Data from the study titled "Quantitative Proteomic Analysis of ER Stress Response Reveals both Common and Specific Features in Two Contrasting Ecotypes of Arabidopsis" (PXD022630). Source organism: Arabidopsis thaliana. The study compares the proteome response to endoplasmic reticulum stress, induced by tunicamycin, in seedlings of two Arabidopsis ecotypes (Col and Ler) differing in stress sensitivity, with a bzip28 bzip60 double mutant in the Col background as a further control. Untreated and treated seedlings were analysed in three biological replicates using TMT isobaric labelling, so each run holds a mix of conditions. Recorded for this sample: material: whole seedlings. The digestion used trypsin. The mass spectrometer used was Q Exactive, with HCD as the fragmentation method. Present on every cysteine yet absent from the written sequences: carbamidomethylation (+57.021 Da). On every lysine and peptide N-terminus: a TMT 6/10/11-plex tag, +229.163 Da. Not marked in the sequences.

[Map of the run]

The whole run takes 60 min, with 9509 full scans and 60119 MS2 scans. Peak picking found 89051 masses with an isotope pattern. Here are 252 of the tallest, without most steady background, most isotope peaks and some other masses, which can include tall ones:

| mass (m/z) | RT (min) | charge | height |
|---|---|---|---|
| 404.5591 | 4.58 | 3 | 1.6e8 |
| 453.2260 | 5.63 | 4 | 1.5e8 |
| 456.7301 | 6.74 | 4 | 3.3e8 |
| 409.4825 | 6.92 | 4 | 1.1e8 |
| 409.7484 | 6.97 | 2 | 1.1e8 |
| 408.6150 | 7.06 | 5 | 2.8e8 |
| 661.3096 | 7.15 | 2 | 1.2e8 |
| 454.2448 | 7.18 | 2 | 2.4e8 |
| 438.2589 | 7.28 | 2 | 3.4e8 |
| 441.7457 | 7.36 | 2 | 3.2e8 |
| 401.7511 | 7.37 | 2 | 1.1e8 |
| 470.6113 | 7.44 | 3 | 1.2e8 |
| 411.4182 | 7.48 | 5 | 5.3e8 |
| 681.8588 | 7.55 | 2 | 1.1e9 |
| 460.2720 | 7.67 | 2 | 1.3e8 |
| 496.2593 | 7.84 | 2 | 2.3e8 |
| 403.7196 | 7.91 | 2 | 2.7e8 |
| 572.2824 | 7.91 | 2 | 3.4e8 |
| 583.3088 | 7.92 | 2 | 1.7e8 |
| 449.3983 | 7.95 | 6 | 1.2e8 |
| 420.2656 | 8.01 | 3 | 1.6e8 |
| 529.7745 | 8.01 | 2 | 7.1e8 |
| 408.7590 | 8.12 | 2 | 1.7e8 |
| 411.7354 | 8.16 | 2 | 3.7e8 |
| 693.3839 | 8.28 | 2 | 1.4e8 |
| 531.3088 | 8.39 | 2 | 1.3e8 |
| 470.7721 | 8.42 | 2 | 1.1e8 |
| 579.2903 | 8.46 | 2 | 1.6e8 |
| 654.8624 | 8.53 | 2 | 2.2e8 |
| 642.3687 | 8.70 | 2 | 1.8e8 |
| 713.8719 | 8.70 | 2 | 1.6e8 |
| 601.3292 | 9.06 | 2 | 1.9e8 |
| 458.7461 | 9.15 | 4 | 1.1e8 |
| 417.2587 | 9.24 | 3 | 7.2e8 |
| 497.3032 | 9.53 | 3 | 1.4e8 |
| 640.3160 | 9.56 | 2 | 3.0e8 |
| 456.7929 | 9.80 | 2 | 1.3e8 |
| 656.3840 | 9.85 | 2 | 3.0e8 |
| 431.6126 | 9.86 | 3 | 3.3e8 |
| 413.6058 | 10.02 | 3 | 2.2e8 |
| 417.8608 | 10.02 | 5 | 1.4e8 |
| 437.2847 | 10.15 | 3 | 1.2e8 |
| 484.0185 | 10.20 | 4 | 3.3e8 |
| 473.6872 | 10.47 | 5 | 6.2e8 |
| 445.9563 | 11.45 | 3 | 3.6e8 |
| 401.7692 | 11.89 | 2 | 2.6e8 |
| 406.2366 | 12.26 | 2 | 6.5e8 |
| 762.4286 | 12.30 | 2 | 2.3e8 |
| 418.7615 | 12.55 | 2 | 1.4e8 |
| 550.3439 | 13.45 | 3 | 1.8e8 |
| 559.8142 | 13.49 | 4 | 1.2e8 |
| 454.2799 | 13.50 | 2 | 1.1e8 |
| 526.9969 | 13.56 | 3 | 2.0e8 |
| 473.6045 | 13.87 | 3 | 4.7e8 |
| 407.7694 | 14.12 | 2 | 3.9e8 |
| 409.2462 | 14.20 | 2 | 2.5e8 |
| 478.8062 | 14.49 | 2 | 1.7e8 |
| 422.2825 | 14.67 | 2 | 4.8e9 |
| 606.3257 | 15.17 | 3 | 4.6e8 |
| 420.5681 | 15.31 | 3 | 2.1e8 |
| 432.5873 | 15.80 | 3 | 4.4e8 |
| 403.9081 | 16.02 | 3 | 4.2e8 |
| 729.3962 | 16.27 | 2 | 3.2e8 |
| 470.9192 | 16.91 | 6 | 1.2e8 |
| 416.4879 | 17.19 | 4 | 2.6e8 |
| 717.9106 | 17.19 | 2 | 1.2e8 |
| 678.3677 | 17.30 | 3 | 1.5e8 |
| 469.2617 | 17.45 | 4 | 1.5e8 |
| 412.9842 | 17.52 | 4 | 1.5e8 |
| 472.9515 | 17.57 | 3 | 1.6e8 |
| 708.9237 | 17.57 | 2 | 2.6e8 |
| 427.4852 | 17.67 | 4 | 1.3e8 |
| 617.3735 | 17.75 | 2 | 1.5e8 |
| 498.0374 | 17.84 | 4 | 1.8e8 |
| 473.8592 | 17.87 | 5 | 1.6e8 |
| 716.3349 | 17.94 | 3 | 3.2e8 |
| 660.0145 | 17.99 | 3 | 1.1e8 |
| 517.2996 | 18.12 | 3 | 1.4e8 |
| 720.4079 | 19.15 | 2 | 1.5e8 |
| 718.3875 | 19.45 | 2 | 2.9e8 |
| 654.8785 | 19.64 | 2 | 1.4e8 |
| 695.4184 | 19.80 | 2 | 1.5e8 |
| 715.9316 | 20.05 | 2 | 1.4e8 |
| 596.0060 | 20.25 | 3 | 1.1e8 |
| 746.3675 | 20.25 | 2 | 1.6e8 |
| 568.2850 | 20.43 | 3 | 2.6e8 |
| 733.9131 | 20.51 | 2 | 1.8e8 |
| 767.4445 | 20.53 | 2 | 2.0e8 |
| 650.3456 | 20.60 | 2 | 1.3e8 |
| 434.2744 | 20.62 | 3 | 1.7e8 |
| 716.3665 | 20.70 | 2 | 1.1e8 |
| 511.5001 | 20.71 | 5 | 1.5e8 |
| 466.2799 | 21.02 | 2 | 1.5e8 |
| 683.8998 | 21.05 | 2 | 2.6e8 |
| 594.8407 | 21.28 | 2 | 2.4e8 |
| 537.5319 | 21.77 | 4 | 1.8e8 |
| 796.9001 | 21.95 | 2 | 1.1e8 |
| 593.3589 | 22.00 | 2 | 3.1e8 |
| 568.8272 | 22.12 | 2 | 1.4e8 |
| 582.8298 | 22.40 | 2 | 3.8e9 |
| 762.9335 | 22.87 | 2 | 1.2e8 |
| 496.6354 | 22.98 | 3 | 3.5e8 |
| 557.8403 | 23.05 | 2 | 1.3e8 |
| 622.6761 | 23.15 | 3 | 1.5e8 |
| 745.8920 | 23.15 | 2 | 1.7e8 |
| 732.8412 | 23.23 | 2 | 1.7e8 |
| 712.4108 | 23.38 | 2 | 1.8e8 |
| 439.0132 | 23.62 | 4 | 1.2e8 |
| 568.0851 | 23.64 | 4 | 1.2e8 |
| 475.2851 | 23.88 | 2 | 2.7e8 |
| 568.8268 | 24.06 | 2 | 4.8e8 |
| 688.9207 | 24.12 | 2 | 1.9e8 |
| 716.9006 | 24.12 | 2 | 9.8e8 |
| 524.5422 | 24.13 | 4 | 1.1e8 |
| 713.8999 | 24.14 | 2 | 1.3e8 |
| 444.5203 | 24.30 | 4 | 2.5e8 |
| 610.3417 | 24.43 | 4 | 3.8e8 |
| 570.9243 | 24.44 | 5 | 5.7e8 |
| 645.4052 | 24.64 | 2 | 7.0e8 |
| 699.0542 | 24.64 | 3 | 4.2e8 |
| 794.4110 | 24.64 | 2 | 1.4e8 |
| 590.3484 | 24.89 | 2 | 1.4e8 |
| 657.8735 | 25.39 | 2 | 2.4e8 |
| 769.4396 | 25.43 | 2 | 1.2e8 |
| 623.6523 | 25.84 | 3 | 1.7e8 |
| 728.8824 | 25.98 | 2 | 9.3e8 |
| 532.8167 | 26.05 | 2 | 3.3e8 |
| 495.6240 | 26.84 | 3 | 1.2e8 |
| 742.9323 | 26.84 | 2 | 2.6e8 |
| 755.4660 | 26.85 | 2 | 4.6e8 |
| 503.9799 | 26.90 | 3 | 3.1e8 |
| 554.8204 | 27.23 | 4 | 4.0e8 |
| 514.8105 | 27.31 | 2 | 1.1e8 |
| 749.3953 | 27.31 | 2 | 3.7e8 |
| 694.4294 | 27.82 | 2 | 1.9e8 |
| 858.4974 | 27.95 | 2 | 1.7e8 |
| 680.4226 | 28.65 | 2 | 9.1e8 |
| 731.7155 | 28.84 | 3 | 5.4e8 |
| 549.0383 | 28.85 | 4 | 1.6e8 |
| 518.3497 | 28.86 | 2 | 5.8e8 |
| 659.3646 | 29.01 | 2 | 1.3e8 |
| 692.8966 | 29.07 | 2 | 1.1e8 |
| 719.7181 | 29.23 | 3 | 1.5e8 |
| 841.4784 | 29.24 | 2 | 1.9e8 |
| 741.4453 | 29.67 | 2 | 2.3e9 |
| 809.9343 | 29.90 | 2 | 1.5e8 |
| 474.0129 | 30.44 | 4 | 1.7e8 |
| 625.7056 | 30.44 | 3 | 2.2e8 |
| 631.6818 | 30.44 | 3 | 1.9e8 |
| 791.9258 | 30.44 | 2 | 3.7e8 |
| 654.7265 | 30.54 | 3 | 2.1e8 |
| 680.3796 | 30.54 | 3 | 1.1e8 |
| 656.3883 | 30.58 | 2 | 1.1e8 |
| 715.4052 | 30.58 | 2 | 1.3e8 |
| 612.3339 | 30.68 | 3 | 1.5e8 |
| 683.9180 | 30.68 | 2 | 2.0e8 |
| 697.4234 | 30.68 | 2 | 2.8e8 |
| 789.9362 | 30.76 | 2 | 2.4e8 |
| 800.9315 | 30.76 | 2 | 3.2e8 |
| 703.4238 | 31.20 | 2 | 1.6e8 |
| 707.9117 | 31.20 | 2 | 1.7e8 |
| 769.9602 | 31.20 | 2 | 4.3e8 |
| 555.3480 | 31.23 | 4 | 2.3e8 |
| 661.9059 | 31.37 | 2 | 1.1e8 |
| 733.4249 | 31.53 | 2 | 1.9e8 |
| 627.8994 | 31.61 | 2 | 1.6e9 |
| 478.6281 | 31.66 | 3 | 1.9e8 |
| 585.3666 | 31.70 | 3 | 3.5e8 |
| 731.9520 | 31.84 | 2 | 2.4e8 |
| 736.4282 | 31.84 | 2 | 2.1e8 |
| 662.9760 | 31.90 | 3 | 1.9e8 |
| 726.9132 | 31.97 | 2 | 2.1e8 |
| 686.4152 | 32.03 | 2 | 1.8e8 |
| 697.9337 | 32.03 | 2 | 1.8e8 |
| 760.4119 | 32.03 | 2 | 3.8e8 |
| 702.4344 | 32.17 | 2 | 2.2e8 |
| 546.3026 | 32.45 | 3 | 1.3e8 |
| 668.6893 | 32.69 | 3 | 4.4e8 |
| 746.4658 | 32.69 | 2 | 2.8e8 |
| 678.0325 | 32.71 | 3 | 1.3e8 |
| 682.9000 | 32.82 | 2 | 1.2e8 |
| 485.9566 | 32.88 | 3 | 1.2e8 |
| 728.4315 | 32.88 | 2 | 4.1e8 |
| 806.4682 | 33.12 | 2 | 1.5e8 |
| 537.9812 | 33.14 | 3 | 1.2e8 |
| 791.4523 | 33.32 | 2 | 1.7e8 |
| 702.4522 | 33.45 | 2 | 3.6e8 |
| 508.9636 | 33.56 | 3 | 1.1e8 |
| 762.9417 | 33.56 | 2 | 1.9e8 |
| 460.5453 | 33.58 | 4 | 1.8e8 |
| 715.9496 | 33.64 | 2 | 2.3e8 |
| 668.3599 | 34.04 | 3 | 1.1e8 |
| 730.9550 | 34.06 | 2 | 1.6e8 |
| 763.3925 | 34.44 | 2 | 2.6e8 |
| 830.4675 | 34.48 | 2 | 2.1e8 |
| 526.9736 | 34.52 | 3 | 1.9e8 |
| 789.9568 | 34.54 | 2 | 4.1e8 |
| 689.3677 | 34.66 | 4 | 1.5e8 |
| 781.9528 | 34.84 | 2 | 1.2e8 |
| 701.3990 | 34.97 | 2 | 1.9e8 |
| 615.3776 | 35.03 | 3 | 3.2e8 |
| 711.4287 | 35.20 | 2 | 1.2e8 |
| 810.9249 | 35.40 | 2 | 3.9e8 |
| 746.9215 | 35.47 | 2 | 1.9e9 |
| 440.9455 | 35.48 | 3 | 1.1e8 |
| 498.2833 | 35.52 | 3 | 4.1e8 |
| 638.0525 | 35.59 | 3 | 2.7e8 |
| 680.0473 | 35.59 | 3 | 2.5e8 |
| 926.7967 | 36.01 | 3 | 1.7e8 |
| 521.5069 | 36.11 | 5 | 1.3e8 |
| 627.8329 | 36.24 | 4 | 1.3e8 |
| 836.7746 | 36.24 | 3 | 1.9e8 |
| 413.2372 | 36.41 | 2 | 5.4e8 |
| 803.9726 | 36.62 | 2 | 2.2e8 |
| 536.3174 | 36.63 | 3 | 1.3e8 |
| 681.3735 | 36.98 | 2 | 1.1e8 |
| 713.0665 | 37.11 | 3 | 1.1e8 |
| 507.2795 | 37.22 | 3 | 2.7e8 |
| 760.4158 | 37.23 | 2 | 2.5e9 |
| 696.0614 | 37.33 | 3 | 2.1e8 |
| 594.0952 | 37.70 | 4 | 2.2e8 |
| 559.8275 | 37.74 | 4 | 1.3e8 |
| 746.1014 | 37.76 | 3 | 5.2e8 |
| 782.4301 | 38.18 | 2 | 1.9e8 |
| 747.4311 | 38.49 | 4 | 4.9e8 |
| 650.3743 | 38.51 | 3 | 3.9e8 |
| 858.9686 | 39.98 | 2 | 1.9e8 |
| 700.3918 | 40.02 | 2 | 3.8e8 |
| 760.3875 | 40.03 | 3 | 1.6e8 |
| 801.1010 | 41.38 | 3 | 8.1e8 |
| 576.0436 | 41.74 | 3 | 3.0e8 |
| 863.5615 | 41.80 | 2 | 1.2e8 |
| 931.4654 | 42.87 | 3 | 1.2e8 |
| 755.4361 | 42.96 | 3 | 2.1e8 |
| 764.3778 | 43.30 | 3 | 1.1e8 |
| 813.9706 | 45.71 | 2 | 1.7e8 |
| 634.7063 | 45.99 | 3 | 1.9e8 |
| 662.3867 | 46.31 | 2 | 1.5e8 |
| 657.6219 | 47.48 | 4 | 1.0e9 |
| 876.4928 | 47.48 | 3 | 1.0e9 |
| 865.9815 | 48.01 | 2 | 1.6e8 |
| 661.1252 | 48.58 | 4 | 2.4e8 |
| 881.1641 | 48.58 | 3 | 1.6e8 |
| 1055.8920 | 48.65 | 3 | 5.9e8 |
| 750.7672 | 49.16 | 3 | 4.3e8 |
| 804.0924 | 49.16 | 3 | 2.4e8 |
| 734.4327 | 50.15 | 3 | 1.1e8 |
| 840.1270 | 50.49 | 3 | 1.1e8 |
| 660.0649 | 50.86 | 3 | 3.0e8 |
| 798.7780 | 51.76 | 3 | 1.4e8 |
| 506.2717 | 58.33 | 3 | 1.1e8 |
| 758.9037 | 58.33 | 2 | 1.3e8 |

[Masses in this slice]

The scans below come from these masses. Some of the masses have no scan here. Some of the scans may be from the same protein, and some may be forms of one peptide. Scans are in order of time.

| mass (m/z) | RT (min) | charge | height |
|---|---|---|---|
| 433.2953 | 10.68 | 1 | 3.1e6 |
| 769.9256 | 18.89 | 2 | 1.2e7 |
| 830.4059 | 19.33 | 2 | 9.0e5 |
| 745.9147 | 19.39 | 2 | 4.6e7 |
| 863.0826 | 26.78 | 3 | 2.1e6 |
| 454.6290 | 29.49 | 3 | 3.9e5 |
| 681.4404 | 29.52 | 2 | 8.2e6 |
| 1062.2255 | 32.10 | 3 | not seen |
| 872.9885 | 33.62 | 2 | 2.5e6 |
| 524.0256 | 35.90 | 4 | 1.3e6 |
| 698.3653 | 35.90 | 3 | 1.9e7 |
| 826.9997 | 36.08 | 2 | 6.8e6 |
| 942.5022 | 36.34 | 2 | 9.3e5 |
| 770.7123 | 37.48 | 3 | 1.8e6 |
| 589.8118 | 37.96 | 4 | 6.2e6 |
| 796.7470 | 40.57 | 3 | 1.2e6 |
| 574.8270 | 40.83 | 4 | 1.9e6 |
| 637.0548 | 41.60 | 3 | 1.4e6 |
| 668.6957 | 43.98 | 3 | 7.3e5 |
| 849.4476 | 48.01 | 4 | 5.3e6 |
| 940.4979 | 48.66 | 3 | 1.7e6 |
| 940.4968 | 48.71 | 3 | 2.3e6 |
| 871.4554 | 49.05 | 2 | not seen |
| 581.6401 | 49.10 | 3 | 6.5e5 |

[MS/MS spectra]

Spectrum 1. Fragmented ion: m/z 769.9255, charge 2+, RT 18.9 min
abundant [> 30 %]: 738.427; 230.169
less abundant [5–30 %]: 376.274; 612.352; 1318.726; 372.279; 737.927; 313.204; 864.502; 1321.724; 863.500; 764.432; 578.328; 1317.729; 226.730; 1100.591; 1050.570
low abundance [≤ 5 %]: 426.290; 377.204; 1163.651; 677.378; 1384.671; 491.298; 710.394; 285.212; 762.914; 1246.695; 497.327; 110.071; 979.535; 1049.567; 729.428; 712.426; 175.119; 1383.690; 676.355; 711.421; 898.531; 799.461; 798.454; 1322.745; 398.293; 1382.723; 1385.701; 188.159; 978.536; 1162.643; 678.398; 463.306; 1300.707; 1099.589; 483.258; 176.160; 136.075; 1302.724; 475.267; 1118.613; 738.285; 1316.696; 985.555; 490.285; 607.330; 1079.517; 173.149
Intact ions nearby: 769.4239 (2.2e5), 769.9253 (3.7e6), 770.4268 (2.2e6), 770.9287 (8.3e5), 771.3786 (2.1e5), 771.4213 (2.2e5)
Suggested sequence: M[Oxidation]IADVSVSDK (firm)
Fragment assignments: {"230.169": "intact tag", "376.274": "y1+", "612.352": "b4-CH4SO+", "737.927": "parent-CH4SO++", "863.500": "y6+", "764.432": "y5+", "578.328": "y3+", "426.290": "b2-CH4SO+", "377.204": "b1+", "491.298": "y2+", "497.327": "b3-CH4SO+", "1049.567": "y8+", "676.355": "b4+", "711.421": "b5-CH4SO+", "799.461": "b6-CH4SO+ M+1", "798.454": "b6-CH4SO+", "978.536": "y7+", "1162.643": "y9+", "1099.589": "b9-CH4SO+", "490.285": "b2+"}

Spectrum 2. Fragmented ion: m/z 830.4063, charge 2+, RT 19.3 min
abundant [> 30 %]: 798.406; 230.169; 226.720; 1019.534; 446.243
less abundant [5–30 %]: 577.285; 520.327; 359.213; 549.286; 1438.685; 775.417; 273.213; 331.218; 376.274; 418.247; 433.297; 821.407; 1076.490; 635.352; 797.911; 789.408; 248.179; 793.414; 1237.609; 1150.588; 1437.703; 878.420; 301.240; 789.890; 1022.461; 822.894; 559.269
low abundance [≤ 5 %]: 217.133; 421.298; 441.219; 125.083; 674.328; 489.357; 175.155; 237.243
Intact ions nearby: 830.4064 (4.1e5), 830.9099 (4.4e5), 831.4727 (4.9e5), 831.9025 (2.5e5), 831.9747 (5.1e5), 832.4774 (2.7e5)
Suggested sequence: ESMPFGM[Oxidation]DSGK (firm)
Fragment assignments: {"798.406": "parent-CH4SO++", "230.169": "intact tag", "1019.534": "y8-CH4SO+", "446.243": "b2+", "577.285": "b3+", "520.327": "y3+", "359.213": "b1+", "549.286": "a3+", "775.417": "y6-CH4SO+", "331.218": "a1+", "376.274": "y1+", "418.247": "a2+", "433.297": "y2+", "821.407": "b5+", "1076.490": "b8-CH4SO+", "635.352": "y4+", "793.414": "a5+", "1237.609": "y10-CH4SO+", "878.420": "b6+", "559.269": "b3-H2O+", "674.328": "b4+"}

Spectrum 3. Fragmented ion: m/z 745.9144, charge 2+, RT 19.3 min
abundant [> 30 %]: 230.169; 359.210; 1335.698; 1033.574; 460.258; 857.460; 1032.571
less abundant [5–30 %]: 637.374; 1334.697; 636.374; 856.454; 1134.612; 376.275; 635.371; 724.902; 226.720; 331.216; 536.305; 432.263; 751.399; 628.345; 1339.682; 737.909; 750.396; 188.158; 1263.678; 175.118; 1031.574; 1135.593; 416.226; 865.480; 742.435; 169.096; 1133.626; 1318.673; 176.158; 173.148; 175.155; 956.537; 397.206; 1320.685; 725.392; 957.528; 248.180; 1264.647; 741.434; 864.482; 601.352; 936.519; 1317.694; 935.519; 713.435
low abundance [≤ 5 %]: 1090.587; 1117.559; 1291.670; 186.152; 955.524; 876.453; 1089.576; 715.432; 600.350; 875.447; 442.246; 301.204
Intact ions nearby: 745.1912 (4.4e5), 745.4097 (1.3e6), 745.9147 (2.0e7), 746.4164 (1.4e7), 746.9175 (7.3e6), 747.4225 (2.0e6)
Suggested sequence: ETPAIDVCK (firm)
Fragment assignments: {"230.169": "intact tag", "359.210": "b1+", "460.258": "b2+", "856.454": "b6+", "376.275": "y1+", "635.371": "y3+", "331.216": "a1+", "536.305": "y2+", "432.263": "a2+", "628.345": "b4+", "750.396": "y4+", "1031.574": "y7+", "397.206": "internal PAID", "741.434": "b5+", "713.435": "a5+", "955.524": "b7+", "600.350": "a4+", "442.246": "b2-H2O+"}

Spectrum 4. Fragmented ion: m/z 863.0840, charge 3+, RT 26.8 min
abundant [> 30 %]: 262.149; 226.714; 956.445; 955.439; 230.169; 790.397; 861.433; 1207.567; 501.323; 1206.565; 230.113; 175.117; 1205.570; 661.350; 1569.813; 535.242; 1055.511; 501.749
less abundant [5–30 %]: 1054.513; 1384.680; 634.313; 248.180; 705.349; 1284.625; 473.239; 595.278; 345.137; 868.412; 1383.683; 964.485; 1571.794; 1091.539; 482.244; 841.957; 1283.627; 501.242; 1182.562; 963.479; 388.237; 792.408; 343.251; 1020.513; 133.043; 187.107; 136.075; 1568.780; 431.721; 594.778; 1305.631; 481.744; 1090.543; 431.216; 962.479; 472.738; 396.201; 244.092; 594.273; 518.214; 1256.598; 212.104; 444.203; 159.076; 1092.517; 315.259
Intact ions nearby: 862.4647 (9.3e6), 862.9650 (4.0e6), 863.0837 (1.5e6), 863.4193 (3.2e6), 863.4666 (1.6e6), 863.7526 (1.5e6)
Suggested sequence: SALCEATGADVTQVSYAVGTDSR (firm)
Fragment assignments: {"262.149": "y2+", "956.445": "y9+ M+1", "955.439": "y9+", "230.169": "intact tag", "790.397": "b5+", "861.433": "b6+", "1207.567": "b10+ M+2", "501.323": "b3+", "1206.565": "b10+ M+1", "230.113": "internal TQ", "175.117": "y1+", "1205.570": "b10+", "661.350": "b4+", "535.242": "y5+", "1055.511": "y10+ M+1", "1054.513": "y10+", "634.313": "y6+", "705.349": "y7+", "1284.625": "y12+ M+1", "345.137": "internal TGAD", "868.412": "y8+", "1283.627": "y12+", "1182.562": "y11+", "388.237": "b2+", "133.043": "C(cam) immonium", "187.107": "internal VS", "136.075": "Y immonium", "1090.543": "b9+", "962.479": "b7+", "244.092": "internal GAD", "518.214": "y5-NH3+", "212.104": "internal TQ-H2O", "444.203": "internal DVTQ", "159.076": "internal TG"}

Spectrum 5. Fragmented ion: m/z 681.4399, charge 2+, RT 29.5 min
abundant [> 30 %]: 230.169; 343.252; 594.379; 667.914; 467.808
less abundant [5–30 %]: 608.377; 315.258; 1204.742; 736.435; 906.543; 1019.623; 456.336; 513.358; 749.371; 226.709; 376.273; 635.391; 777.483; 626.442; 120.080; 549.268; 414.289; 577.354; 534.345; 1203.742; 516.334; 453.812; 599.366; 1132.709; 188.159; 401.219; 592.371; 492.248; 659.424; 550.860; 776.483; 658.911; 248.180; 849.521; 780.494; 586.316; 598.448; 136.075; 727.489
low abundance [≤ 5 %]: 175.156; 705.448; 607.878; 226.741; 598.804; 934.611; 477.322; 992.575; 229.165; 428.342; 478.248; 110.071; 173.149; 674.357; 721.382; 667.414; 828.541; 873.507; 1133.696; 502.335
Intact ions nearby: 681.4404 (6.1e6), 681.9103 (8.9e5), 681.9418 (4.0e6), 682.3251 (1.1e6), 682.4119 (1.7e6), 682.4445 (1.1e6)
Suggested sequence: LLGITTGTK (firm)
Fragment assignments: {"230.169": "intact tag", "343.252": "b1+", "315.258": "a1+", "736.435": "y5+", "906.543": "y7+", "1019.623": "y8+", "456.336": "b2+", "513.358": "b3+", "376.273": "y1+", "635.391": "y4+", "626.442": "b4+", "534.345": "y3+", "516.334": "y3-H2O+", "849.521": "y6+", "598.448": "a4+", "727.489": "b5+", "477.322": "y2+", "428.342": "a2+", "828.541": "b6+"}

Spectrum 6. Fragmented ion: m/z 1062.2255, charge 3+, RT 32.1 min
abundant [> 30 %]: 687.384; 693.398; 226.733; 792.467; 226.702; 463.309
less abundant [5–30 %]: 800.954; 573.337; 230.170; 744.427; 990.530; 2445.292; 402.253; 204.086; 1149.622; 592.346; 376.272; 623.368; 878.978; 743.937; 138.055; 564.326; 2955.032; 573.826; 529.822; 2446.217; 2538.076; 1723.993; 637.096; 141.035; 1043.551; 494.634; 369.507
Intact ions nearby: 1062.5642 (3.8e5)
Suggested sequence: KSEPSASVELNSSNFDELVTESK (firm)
Fragment assignments: {"687.384": "b9++", "693.398": "y4+", "792.467": "y5+", "463.309": "y2+", "800.954": "b11++", "573.337": "b7++", "230.170": "intact tag", "744.427": "b10++ M+1", "402.253": "b3++", "1149.622": "y8+", "592.346": "y3+", "376.272": "y1+", "878.978": "b13-H2O++", "743.937": "b10++", "564.326": "b7-H2O++", "529.822": "b6++"}

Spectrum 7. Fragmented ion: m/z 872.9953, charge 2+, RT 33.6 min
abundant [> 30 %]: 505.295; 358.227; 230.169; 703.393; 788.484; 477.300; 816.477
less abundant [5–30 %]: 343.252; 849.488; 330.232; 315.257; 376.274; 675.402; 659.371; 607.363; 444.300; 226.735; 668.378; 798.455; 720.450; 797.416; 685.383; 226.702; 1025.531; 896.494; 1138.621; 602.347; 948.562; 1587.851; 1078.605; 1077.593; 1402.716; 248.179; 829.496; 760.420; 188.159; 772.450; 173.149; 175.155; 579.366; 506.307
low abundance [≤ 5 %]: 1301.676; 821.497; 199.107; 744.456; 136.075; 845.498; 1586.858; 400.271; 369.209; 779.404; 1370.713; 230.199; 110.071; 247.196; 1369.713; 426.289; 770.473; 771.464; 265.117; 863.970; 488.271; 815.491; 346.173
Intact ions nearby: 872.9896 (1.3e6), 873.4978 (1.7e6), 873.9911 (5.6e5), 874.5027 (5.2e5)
Suggested sequence: ITYLEVEYEK (good)
Fragment assignments: {"230.169": "intact tag", "343.252": "b1+", "849.488": "b5+", "315.257": "a1+", "376.274": "y1+", "607.363": "b3+", "444.300": "b2+", "668.378": "y3+", "720.450": "b4+", "797.416": "y4+", "1025.531": "y6+", "896.494": "y5+", "1138.621": "y7+", "948.562": "b6+", "1078.605": "b7+ M+1", "1077.593": "b7+", "1402.716": "y9+", "579.366": "a3+", "1301.676": "y8+", "821.497": "a5+", "136.075": "Y immonium", "779.404": "y4-H2O+", "1370.713": "b9+ M+1", "1369.713": "b9+", "426.289": "b2-H2O+", "863.970": "parent-H2O++"}

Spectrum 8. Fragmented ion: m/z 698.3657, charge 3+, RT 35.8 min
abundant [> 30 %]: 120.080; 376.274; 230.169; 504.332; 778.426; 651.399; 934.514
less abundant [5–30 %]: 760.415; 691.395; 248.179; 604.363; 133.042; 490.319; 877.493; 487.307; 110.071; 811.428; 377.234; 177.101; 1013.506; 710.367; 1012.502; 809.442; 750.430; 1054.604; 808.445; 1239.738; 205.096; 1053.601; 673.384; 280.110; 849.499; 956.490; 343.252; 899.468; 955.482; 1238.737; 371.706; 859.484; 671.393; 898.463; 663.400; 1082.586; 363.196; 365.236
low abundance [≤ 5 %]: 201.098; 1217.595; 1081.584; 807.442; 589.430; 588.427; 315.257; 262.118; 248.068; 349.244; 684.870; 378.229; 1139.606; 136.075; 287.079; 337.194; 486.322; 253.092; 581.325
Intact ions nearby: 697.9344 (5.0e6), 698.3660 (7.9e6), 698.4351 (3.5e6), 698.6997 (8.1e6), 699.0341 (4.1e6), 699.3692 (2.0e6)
Suggested sequence: FLNSSVGFGGSCFQK (firm)
Fragment assignments: {"120.080": "F immonium", "376.274": "y1+", "230.169": "intact tag", "504.332": "y2+", "778.426": "b5+", "651.399": "y3+", "934.514": "b7+", "760.415": "b5-H2O+", "691.395": "b4+", "604.363": "b3+", "133.042": "C(cam) immonium", "490.319": "b2+", "877.493": "b6+", "487.307": "y2-NH3+", "811.428": "y4+", "377.234": "b1+", "177.101": "internal GF-CO", "1013.506": "y7+ M+1", "1012.502": "y7+", "750.430": "a5+", "1054.604": "a8+ M+1", "205.096": "internal GF", "1053.601": "a8+", "673.384": "b4-H2O+", "849.499": "a6+", "956.490": "y6+ M+1", "899.468": "y5+ M+1", "955.482": "y6+", "859.484": "b6-H2O+", "898.463": "y5+", "663.400": "a4+", "1082.586": "b8+ M+1", "1081.584": "b8+", "262.118": "internal GFG", "248.068": "internal SC", "349.244": "a1+", "486.322": "y2-H2O+"}

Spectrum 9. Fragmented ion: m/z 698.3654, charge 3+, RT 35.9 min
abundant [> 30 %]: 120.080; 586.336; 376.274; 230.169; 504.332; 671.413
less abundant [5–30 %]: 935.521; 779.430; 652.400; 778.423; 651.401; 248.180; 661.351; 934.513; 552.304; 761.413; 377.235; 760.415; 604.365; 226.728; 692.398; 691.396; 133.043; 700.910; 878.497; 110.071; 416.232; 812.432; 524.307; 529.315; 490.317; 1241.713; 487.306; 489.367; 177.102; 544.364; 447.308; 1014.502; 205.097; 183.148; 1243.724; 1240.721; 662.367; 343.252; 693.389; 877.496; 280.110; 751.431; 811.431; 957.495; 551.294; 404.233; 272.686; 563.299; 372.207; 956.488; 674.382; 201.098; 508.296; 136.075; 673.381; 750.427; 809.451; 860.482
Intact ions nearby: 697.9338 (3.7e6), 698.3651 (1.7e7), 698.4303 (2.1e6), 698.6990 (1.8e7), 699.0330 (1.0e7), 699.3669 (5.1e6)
The same precursor as scan 8 and at about the same time. The peaks in common include scan 8's b4+, b5+, b6+, b7+, y1+, y2+, y3+ and y4+.
Suggested sequence: FLNSSVGFGGSCFQK (firm)
Fragment assignments: {"120.080": "F immonium", "376.274": "y1+", "230.169": "intact tag", "504.332": "y2+", "778.423": "b5+", "651.401": "y3+", "934.513": "b7+", "377.235": "b1+", "760.415": "b5-H2O+", "604.365": "b3+", "691.396": "b4+", "133.043": "C(cam) immonium", "490.317": "b2+", "487.306": "y2-NH3+", "177.102": "internal GF-CO", "205.097": "internal GF", "877.496": "b6+", "811.431": "y4+", "673.381": "b4-H2O+", "750.427": "a5+"}

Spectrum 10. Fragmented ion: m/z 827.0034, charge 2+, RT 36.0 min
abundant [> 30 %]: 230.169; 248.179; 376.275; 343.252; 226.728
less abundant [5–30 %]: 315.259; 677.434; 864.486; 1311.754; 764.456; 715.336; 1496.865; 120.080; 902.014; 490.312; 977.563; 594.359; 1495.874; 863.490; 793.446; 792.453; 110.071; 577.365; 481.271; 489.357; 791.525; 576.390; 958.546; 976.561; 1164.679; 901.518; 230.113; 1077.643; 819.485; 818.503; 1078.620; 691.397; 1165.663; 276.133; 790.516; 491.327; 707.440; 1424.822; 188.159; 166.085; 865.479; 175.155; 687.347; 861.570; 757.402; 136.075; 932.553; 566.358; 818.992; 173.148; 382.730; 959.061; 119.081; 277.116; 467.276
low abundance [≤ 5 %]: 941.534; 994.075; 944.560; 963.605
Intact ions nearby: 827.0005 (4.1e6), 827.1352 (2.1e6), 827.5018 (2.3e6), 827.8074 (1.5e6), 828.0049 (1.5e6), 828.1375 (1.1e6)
Suggested sequence: IFSNTAITSLK (firm)
Fragment assignments: {"230.169": "intact tag", "376.275": "y1+", "343.252": "b1+", "315.259": "a1+", "677.434": "y4+", "764.456": "a5+", "120.080": "F immonium", "490.312": "b2+", "863.490": "b6+", "793.446": "b5+ M+1", "792.453": "b5+", "577.365": "b3+", "489.357": "y2+", "576.390": "y3+", "958.546": "b7-H2O+", "976.561": "b7+", "1164.679": "b9+", "1077.643": "b8+", "819.485": "parent-NH3++ M+2", "818.503": "parent-NH3++", "691.397": "b4+", "1165.663": "b9+ M+1", "790.516": "y5+", "861.570": "y6+", "818.992": "parent-NH3++ M+1"}

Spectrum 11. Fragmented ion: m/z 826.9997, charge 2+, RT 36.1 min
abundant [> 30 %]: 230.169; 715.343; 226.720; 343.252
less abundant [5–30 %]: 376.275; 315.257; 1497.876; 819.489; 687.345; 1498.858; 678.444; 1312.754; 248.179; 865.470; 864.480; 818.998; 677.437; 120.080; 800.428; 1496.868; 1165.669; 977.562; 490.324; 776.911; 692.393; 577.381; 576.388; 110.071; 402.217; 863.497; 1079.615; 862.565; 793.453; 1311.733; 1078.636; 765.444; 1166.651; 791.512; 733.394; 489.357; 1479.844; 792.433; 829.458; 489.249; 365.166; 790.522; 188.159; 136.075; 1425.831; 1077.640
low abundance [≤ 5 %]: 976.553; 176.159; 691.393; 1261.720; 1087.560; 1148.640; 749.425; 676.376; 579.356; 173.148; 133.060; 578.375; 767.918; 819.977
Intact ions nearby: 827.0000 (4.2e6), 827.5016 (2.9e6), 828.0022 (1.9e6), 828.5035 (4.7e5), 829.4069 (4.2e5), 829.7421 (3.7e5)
Same precursor as scan 10 and at about the same time. The peaks in common include that scan's b2+, b4+, b7+, y1+, y2+, y3+, y4+ and y5+.
Suggested sequence: IFSNTAITSLK (firm)
Fragment assignments: {"230.169": "intact tag", "343.252": "b1+", "376.275": "y1+", "315.257": "a1+", "677.437": "y4+", "120.080": "F immonium", "490.324": "b2+", "576.388": "y3+", "489.357": "y2+", "792.433": "b5+", "790.522": "y5+", "976.553": "b7+", "691.393": "b4+"}

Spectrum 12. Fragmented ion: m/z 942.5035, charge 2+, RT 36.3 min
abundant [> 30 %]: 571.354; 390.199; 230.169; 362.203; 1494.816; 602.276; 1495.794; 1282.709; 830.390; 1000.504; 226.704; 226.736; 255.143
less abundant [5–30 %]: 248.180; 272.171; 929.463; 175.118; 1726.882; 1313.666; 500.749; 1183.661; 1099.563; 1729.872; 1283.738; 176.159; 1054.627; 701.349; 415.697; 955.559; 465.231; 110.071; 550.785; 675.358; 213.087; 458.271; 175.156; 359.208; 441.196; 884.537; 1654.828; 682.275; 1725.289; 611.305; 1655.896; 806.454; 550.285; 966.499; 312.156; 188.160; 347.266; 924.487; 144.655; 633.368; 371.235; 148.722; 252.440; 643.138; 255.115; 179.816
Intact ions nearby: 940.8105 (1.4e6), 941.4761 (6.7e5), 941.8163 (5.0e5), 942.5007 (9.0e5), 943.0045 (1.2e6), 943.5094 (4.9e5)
Suggested sequence: CPDVEVAVVDISVPR (firm)
Fragment assignments: {"571.354": "y5+", "390.199": "b1+", "230.169": "intact tag", "362.203": "a1+", "1494.816": "y14+", "602.276": "b3+", "1495.794": "b12-H2O+", "1282.709": "y12+", "830.390": "b5+", "1000.504": "b7+", "255.143": "y2-NH3+", "272.171": "y2+", "929.463": "b6+", "175.118": "y1+", "1313.666": "b10+", "1183.661": "y11+", "1099.563": "b8+", "1054.627": "y10+", "701.349": "b4+", "955.559": "y9+", "213.087": "internal PD", "458.271": "y4+", "441.196": "internal PDVE", "884.537": "y8+", "611.305": "internal PDVEVA", "312.156": "internal PDV", "633.368": "y12-NH3++", "371.235": "y3+"}

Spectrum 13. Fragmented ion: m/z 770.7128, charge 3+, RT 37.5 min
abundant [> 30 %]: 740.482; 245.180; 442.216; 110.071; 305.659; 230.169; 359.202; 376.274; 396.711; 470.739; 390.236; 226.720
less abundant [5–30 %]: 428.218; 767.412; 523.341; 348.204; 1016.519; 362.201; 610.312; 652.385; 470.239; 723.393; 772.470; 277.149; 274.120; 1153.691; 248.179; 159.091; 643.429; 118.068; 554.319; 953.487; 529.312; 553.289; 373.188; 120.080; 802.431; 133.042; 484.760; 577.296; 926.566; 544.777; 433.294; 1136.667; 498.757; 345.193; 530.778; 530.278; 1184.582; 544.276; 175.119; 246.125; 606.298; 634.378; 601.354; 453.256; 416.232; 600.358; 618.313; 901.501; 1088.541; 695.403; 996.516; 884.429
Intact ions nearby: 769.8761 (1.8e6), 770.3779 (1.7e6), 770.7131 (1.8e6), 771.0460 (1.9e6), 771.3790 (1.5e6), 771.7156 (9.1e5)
Suggested sequence: DAHGICIMTEWDEFK (firm)
Fragment assignments: {"442.216": "b6++", "110.071": "H immonium", "305.659": "b4++", "230.169": "intact tag", "376.274": "y1+", "767.412": "y4+", "523.341": "y2+", "362.201": "b5++", "610.312": "b4+", "652.385": "y3+", "723.393": "b5+", "277.149": "b3++", "159.091": "W immonium", "953.487": "y5+", "553.289": "b3+", "120.080": "F immonium", "133.042": "C(cam) immonium", "498.757": "b7++", "345.193": "b1+", "634.378": "y3-H2O+", "416.232": "b2+", "695.403": "a5+", "996.516": "b7+"}
Probably mixed in: DCLLAVDHAIEMGIADPSR, 3+, precursor 771.39. Ions: y1+ 175.119, y3+ 359.202, b3+ 618.313, b5+ 802.431, b6+ 901.501, b7+ 1016.519, y10+ 1088.541

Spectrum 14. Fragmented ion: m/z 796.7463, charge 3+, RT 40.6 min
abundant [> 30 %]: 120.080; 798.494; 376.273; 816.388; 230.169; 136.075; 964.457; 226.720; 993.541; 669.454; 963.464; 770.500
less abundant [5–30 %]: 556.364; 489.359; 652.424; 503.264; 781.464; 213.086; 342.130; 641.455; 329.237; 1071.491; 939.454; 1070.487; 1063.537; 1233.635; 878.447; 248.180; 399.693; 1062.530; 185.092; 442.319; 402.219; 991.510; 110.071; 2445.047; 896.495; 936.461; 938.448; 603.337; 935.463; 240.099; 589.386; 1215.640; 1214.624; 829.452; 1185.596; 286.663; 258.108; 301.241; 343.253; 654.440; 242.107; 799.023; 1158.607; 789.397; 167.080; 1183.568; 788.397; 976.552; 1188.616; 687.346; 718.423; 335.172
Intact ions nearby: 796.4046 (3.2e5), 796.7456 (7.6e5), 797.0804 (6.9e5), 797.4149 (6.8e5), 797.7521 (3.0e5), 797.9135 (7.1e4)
Suggested sequence: GDTPSEFVLGYPDEYIK (firm)
Fragment assignments: {"120.080": "F immonium", "376.273": "y1+", "816.388": "b6+", "230.169": "intact tag", "136.075": "Y immonium", "964.457": "b7+ M+1", "993.541": "y6+", "963.464": "b7+", "489.359": "y2+", "652.424": "y3+", "503.264": "b3+", "781.464": "y4+", "213.086": "internal PD", "342.130": "internal PDE", "1063.537": "b8+ M+1", "1062.530": "b8+", "185.092": "internal PS", "402.219": "b2+", "896.495": "y5+", "936.461": "a7+ M+1", "935.463": "a7+", "1215.640": "b10-H2O+ M+1", "1214.624": "b10-H2O+", "167.080": "internal PS-H2O", "788.397": "a6+", "687.346": "b5+"}

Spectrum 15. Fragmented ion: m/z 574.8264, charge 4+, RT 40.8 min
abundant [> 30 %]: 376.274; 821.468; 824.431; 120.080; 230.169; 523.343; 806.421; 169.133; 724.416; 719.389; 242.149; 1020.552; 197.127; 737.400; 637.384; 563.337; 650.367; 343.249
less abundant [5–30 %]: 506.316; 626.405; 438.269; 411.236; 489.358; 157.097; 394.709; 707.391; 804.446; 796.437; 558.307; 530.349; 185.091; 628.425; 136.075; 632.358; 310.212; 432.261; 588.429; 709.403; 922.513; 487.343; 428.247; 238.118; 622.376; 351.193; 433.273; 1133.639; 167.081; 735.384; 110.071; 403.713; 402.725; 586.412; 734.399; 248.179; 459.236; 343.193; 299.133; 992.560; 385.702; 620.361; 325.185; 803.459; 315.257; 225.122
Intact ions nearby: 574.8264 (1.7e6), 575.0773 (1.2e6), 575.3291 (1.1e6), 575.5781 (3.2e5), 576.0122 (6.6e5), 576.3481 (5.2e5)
Suggested sequence: LYGSSSPVLQLTPSNFK (tentative) or LYGSSSPVIQLTPSNFK (tentative)
Fragment assignments for the leading candidate: {"376.274": "y1+", "821.468": "y5+", "824.431": "b6+", "120.080": "F immonium", "230.169": "intact tag", "523.343": "y2+", "806.421": "b6-H2O+", "169.133": "internal PV-CO", "724.416": "y4+", "719.389": "b5-H2O+", "242.149": "internal LQ", "1020.552": "b8+", "197.127": "internal PV", "737.400": "b5+", "637.384": "y3+", "563.337": "b3+", "650.367": "b4+", "343.249": "b1+", "506.316": "b2+", "438.269": "internal PVLQ", "411.236": "y5++", "157.097": "internal SP-CO", "707.391": "y4-NH3+", "804.446": "y5-NH3+", "796.437": "a6+", "185.091": "internal SP", "136.075": "Y immonium", "632.358": "b4-H2O+", "310.212": "internal PVL", "709.403": "a5+", "922.513": "y6+", "622.376": "a4+", "1133.639": "b9+", "167.081": "internal SP-H2O", "402.725": "y5-NH3++", "343.193": "internal QLT", "299.133": "internal PSN", "992.560": "a8+", "620.361": "y3-NH3+", "325.185": "internal QLT-H2O", "803.459": "y5-H2O+", "315.257": "a1+"}

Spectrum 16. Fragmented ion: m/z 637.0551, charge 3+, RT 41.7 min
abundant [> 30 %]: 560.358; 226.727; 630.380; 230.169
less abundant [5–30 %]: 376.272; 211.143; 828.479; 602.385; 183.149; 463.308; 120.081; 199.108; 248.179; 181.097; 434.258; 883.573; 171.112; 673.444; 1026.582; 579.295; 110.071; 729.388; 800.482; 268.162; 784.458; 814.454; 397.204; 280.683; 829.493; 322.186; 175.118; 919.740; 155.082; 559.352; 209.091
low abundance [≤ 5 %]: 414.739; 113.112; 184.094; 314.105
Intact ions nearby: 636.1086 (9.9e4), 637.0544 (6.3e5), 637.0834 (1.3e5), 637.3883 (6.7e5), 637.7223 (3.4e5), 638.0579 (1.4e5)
Suggested sequence: FGPVPTPTPLIPSK (firm)
Fragment assignments: {"560.358": "y3+", "630.380": "b4+", "230.169": "intact tag", "376.272": "y1+", "211.143": "internal PL", "828.479": "b6+", "602.385": "a4+", "183.149": "internal PL-CO", "463.308": "y2+", "120.081": "F immonium", "199.108": "internal PT", "181.097": "internal PT-H2O", "434.258": "b2+", "883.573": "y6+", "171.112": "internal PT-CO", "673.444": "y4+", "1026.582": "b8+", "800.482": "a6+", "397.204": "internal PTPT", "280.683": "y3++", "829.493": "b6+ M+1", "155.082": "internal GP"}

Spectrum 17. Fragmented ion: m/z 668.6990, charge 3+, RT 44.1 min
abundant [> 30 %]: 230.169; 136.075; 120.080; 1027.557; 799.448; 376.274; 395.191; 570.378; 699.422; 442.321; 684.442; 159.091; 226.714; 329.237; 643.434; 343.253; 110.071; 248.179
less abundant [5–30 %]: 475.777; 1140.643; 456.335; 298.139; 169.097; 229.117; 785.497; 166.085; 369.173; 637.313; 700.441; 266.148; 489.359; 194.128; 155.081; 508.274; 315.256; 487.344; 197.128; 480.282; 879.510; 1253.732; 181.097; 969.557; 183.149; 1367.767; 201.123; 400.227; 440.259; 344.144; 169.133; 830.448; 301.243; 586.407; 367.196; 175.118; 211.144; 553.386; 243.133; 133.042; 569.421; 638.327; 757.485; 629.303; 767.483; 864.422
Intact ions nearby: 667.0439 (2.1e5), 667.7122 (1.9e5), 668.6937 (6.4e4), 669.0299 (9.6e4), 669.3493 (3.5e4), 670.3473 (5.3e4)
Suggested sequence: no peptide assigned

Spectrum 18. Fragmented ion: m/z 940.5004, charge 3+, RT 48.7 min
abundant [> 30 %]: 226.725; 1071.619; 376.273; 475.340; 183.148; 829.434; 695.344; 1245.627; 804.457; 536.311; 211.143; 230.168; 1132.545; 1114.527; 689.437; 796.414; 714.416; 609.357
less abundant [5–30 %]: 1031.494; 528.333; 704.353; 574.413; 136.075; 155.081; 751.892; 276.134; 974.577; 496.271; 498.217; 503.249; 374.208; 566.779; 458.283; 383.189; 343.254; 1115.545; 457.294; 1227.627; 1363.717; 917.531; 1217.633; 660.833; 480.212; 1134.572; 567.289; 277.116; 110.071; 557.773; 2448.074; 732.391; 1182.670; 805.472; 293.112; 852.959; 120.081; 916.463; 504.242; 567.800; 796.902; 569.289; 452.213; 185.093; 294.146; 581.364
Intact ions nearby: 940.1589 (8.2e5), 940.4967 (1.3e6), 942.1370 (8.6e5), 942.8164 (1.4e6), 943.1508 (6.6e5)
Suggested sequence: INAWN[Deamidated]SDTLPIYEPGLDDVVK at M+1 (good)
Fragment assignments: {"1071.619": "y8+", "376.273": "y1+", "475.340": "y2+", "183.148": "internal LP-CO", "829.434": "b5+", "1245.627": "b9+", "804.457": "y5+", "536.311": "y8++", "211.143": "internal LP", "230.168": "intact tag", "1132.545": "b8+", "1114.527": "b8-H2O+", "689.437": "y4+", "714.416": "b4+", "1031.494": "b7+", "528.333": "b3+", "574.413": "y3+", "136.075": "Y immonium", "155.081": "internal PG", "974.577": "y7+", "498.217": "internal PGLDD", "503.249": "internal PIYE", "374.208": "internal PIY", "383.189": "internal PGLD", "343.254": "b1+", "1115.545": "b8-H2O+ M+1", "457.294": "b2+", "1227.627": "b9-H2O+", "1363.717": "y10+", "917.531": "y6+", "1217.633": "a9+", "1182.670": "y9-H2O+", "805.472": "y5+ M+1", "293.112": "internal YE", "916.463": "b6+"}

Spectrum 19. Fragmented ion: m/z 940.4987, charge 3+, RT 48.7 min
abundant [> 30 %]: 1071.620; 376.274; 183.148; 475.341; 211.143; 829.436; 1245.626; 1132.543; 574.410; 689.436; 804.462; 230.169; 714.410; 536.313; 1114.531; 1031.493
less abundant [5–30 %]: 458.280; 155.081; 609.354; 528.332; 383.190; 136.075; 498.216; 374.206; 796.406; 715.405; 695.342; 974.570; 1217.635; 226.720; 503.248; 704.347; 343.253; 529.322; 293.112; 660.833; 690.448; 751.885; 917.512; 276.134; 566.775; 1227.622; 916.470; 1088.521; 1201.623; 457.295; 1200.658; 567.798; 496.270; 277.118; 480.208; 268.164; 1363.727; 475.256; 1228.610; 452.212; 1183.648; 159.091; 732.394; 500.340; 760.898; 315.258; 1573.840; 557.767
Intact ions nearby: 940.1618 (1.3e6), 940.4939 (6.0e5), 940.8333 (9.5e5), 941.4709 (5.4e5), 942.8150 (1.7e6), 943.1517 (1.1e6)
Suggested sequence: INAWN[Deamidated]SDTLPIYEPGLDDVVK at M+1 (fair) or IN[Deamidated]AWNSDTLPIYEPGLDDVVK at M+1 (speculative)
Fragment assignments for the leading candidate: {"1071.620": "y8+", "376.274": "y1+", "183.148": "internal LP-CO", "475.341": "y2+", "211.143": "internal LP", "829.436": "b5+", "1245.626": "b9+", "1132.543": "b8+", "574.410": "y3+", "689.436": "y4+", "804.462": "y5+", "230.169": "intact tag", "714.410": "b4+", "536.313": "y8++", "1114.531": "b8-H2O+", "1031.493": "b7+", "155.081": "internal PG", "528.332": "b3+", "383.190": "internal PGLD", "136.075": "Y immonium", "498.216": "internal PGLDD", "374.206": "internal PIY", "715.405": "b4+ M+1", "974.570": "y7+", "1217.635": "a9+", "503.248": "internal PIYE", "343.253": "b1+", "293.112": "internal YE", "690.448": "y4+ M+1", "1227.622": "b9-H2O+", "916.470": "b6+", "457.295": "b2+", "1200.658": "y9+", "268.164": "internal PGL", "1363.727": "y10+", "1228.610": "b9-NH3+", "159.091": "W immonium", "500.340": "a3+", "315.258": "a1+"}

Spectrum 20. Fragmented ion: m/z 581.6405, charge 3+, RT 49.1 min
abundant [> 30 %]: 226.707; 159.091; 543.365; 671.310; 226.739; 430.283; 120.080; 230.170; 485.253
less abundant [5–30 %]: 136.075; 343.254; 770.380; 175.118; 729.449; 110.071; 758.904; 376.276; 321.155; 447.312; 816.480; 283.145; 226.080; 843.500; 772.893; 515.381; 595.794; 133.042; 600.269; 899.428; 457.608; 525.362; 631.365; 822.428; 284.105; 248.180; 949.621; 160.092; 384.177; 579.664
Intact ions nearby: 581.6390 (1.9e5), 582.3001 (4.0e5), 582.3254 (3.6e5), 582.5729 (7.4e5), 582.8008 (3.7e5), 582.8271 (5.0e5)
Suggested sequence: LSIWNEVADFYR at M+1 (firm)
Fragment assignments: {"159.091": "W immonium", "543.365": "b3+", "671.310": "y5+", "430.283": "b2+", "120.080": "F immonium", "230.170": "intact tag", "485.253": "y3+", "136.075": "Y immonium", "343.254": "b1+", "770.380": "y6+", "175.118": "y1+", "729.449": "b4+", "321.155": "y2-NH3+", "843.500": "b5+", "515.381": "a3+", "600.269": "y4+", "899.428": "y7+", "525.362": "b3-H2O+", "160.092": "W immonium M+1"}

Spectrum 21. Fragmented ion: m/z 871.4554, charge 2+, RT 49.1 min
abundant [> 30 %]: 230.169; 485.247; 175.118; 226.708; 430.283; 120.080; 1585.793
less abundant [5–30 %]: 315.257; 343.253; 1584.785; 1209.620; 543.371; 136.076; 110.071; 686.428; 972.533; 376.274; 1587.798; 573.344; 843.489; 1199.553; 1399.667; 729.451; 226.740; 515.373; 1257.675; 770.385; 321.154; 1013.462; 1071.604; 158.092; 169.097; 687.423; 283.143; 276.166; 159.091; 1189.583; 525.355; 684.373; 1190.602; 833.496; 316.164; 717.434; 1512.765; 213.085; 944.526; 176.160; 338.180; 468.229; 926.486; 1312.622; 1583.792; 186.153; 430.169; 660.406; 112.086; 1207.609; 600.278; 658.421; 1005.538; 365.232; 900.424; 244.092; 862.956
Suggested sequence: LSIWNEVADFYR (firm)
Fragment assignments: {"230.169": "intact tag", "485.247": "y3+", "175.118": "y1+", "430.283": "b2+", "120.080": "F immonium", "315.257": "a1+", "343.253": "b1+", "543.371": "b3+", "136.076": "Y immonium", "972.533": "b6+", "843.489": "b5+", "1199.553": "y9+", "1399.667": "y11+", "729.451": "b4+", "515.373": "a3+", "1257.675": "b9+", "770.385": "y6+", "321.154": "y2-NH3+", "1013.462": "y8+", "1071.604": "b7+", "158.092": "y1-NH3+", "159.091": "W immonium", "525.355": "b3-H2O+", "944.526": "a6+", "338.180": "y2+", "468.229": "y3-NH3+", "1312.622": "y10+", "430.169": "internal WNE", "112.086": "R-NH3 immonium", "600.278": "y4+", "244.092": "internal NE", "862.956": "parent-NH3++"}

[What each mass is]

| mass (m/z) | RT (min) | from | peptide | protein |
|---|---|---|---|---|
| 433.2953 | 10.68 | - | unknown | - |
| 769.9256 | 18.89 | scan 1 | M[Oxidation]IADVSVSDK | UGD2 (or a close relative) |
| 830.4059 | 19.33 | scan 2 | ESMPFGM[Oxidation]DSGK | JAL22 |
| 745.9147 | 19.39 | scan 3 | ETPAIDVCK | UGD2 (or a close relative) |
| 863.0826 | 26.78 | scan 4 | SALCEATGADVTQVSYAVGTDSR | UGD2 |
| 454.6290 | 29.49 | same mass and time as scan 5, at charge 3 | LLGITTGTK | JAL22 (or a close relative) |
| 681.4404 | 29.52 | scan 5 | LLGITTGTK | JAL22 (or a close relative) |
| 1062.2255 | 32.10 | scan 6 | KSEPSASVELNSSNFDELVTESK | PDIL2-2 |
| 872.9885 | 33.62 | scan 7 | ITYLEVEYEK | JAL22 |
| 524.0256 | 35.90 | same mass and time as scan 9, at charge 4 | FLNSSVGFGGSCFQK | UGD2 (or a close relative) |
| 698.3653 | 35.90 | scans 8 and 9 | FLNSSVGFGGSCFQK | UGD2 (or a close relative) |
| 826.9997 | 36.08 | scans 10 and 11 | IFSNTAITSLK | JAL22 |
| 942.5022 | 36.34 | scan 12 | CPDVEVAVVDISVPR | UGD2 |
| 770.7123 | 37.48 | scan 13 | DAHGICIMTEWDEFK | UGD2 |
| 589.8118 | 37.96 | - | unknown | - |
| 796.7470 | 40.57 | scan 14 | GDTPSEFVLGYPDEYIK | JAL22 |
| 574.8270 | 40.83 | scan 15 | LYGSSSPVLQLTPSNFK (I or L uncertain) | PDIL2-2 |
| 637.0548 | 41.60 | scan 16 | FGPVPTPTPLIPSK | JAL22 |
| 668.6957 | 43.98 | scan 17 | unknown | - |
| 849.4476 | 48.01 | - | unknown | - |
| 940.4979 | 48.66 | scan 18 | INAWN[Deamidated]SDTLPIYEPGLDDVVK at M+1 | UGD2 |
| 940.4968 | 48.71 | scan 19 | INAWN[Deamidated]SDTLPIYEPGLDDVVK at M+1 (uncertain) | UGD2 |
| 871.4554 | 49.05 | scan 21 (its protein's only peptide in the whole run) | LSIWNEVADFYR | GSNAP (rests on one peptide) |
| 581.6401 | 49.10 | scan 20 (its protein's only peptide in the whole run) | LSIWNEVADFYR at M+1 | GSNAP (rests on one peptide) |

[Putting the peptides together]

- Scans 1, 3, 4, 8, 9, 12, 13, 18 and 19: 7 peptides of UDP-glucose 6-dehydrogenase 2 (UGD2, Q9LIA8). These scans cover residues 24-59, 112-121, 234-256, 261-275, 343-351 and 412-426 of its 480 residues. 3 of the peptides could also come from a close relative.
- Scans 2, 5, 7, 10, 11, 14 and 16: 6 peptides of Jacalin-related lectin 22 (JAL22, O80950). These scans cover residues 115-123, 194-203, 216-232, 243-253, 299-312 and 412-422 of its 458 residues. 1 of the peptides could also come from a close relative.
- Scans 6 and 15: 2 peptides of Protein disulfide-isomerase like 2-2 (PDIL2-2, Q9MAU6). These scans cover residues 27-43 and 163-185 of its 447 residues.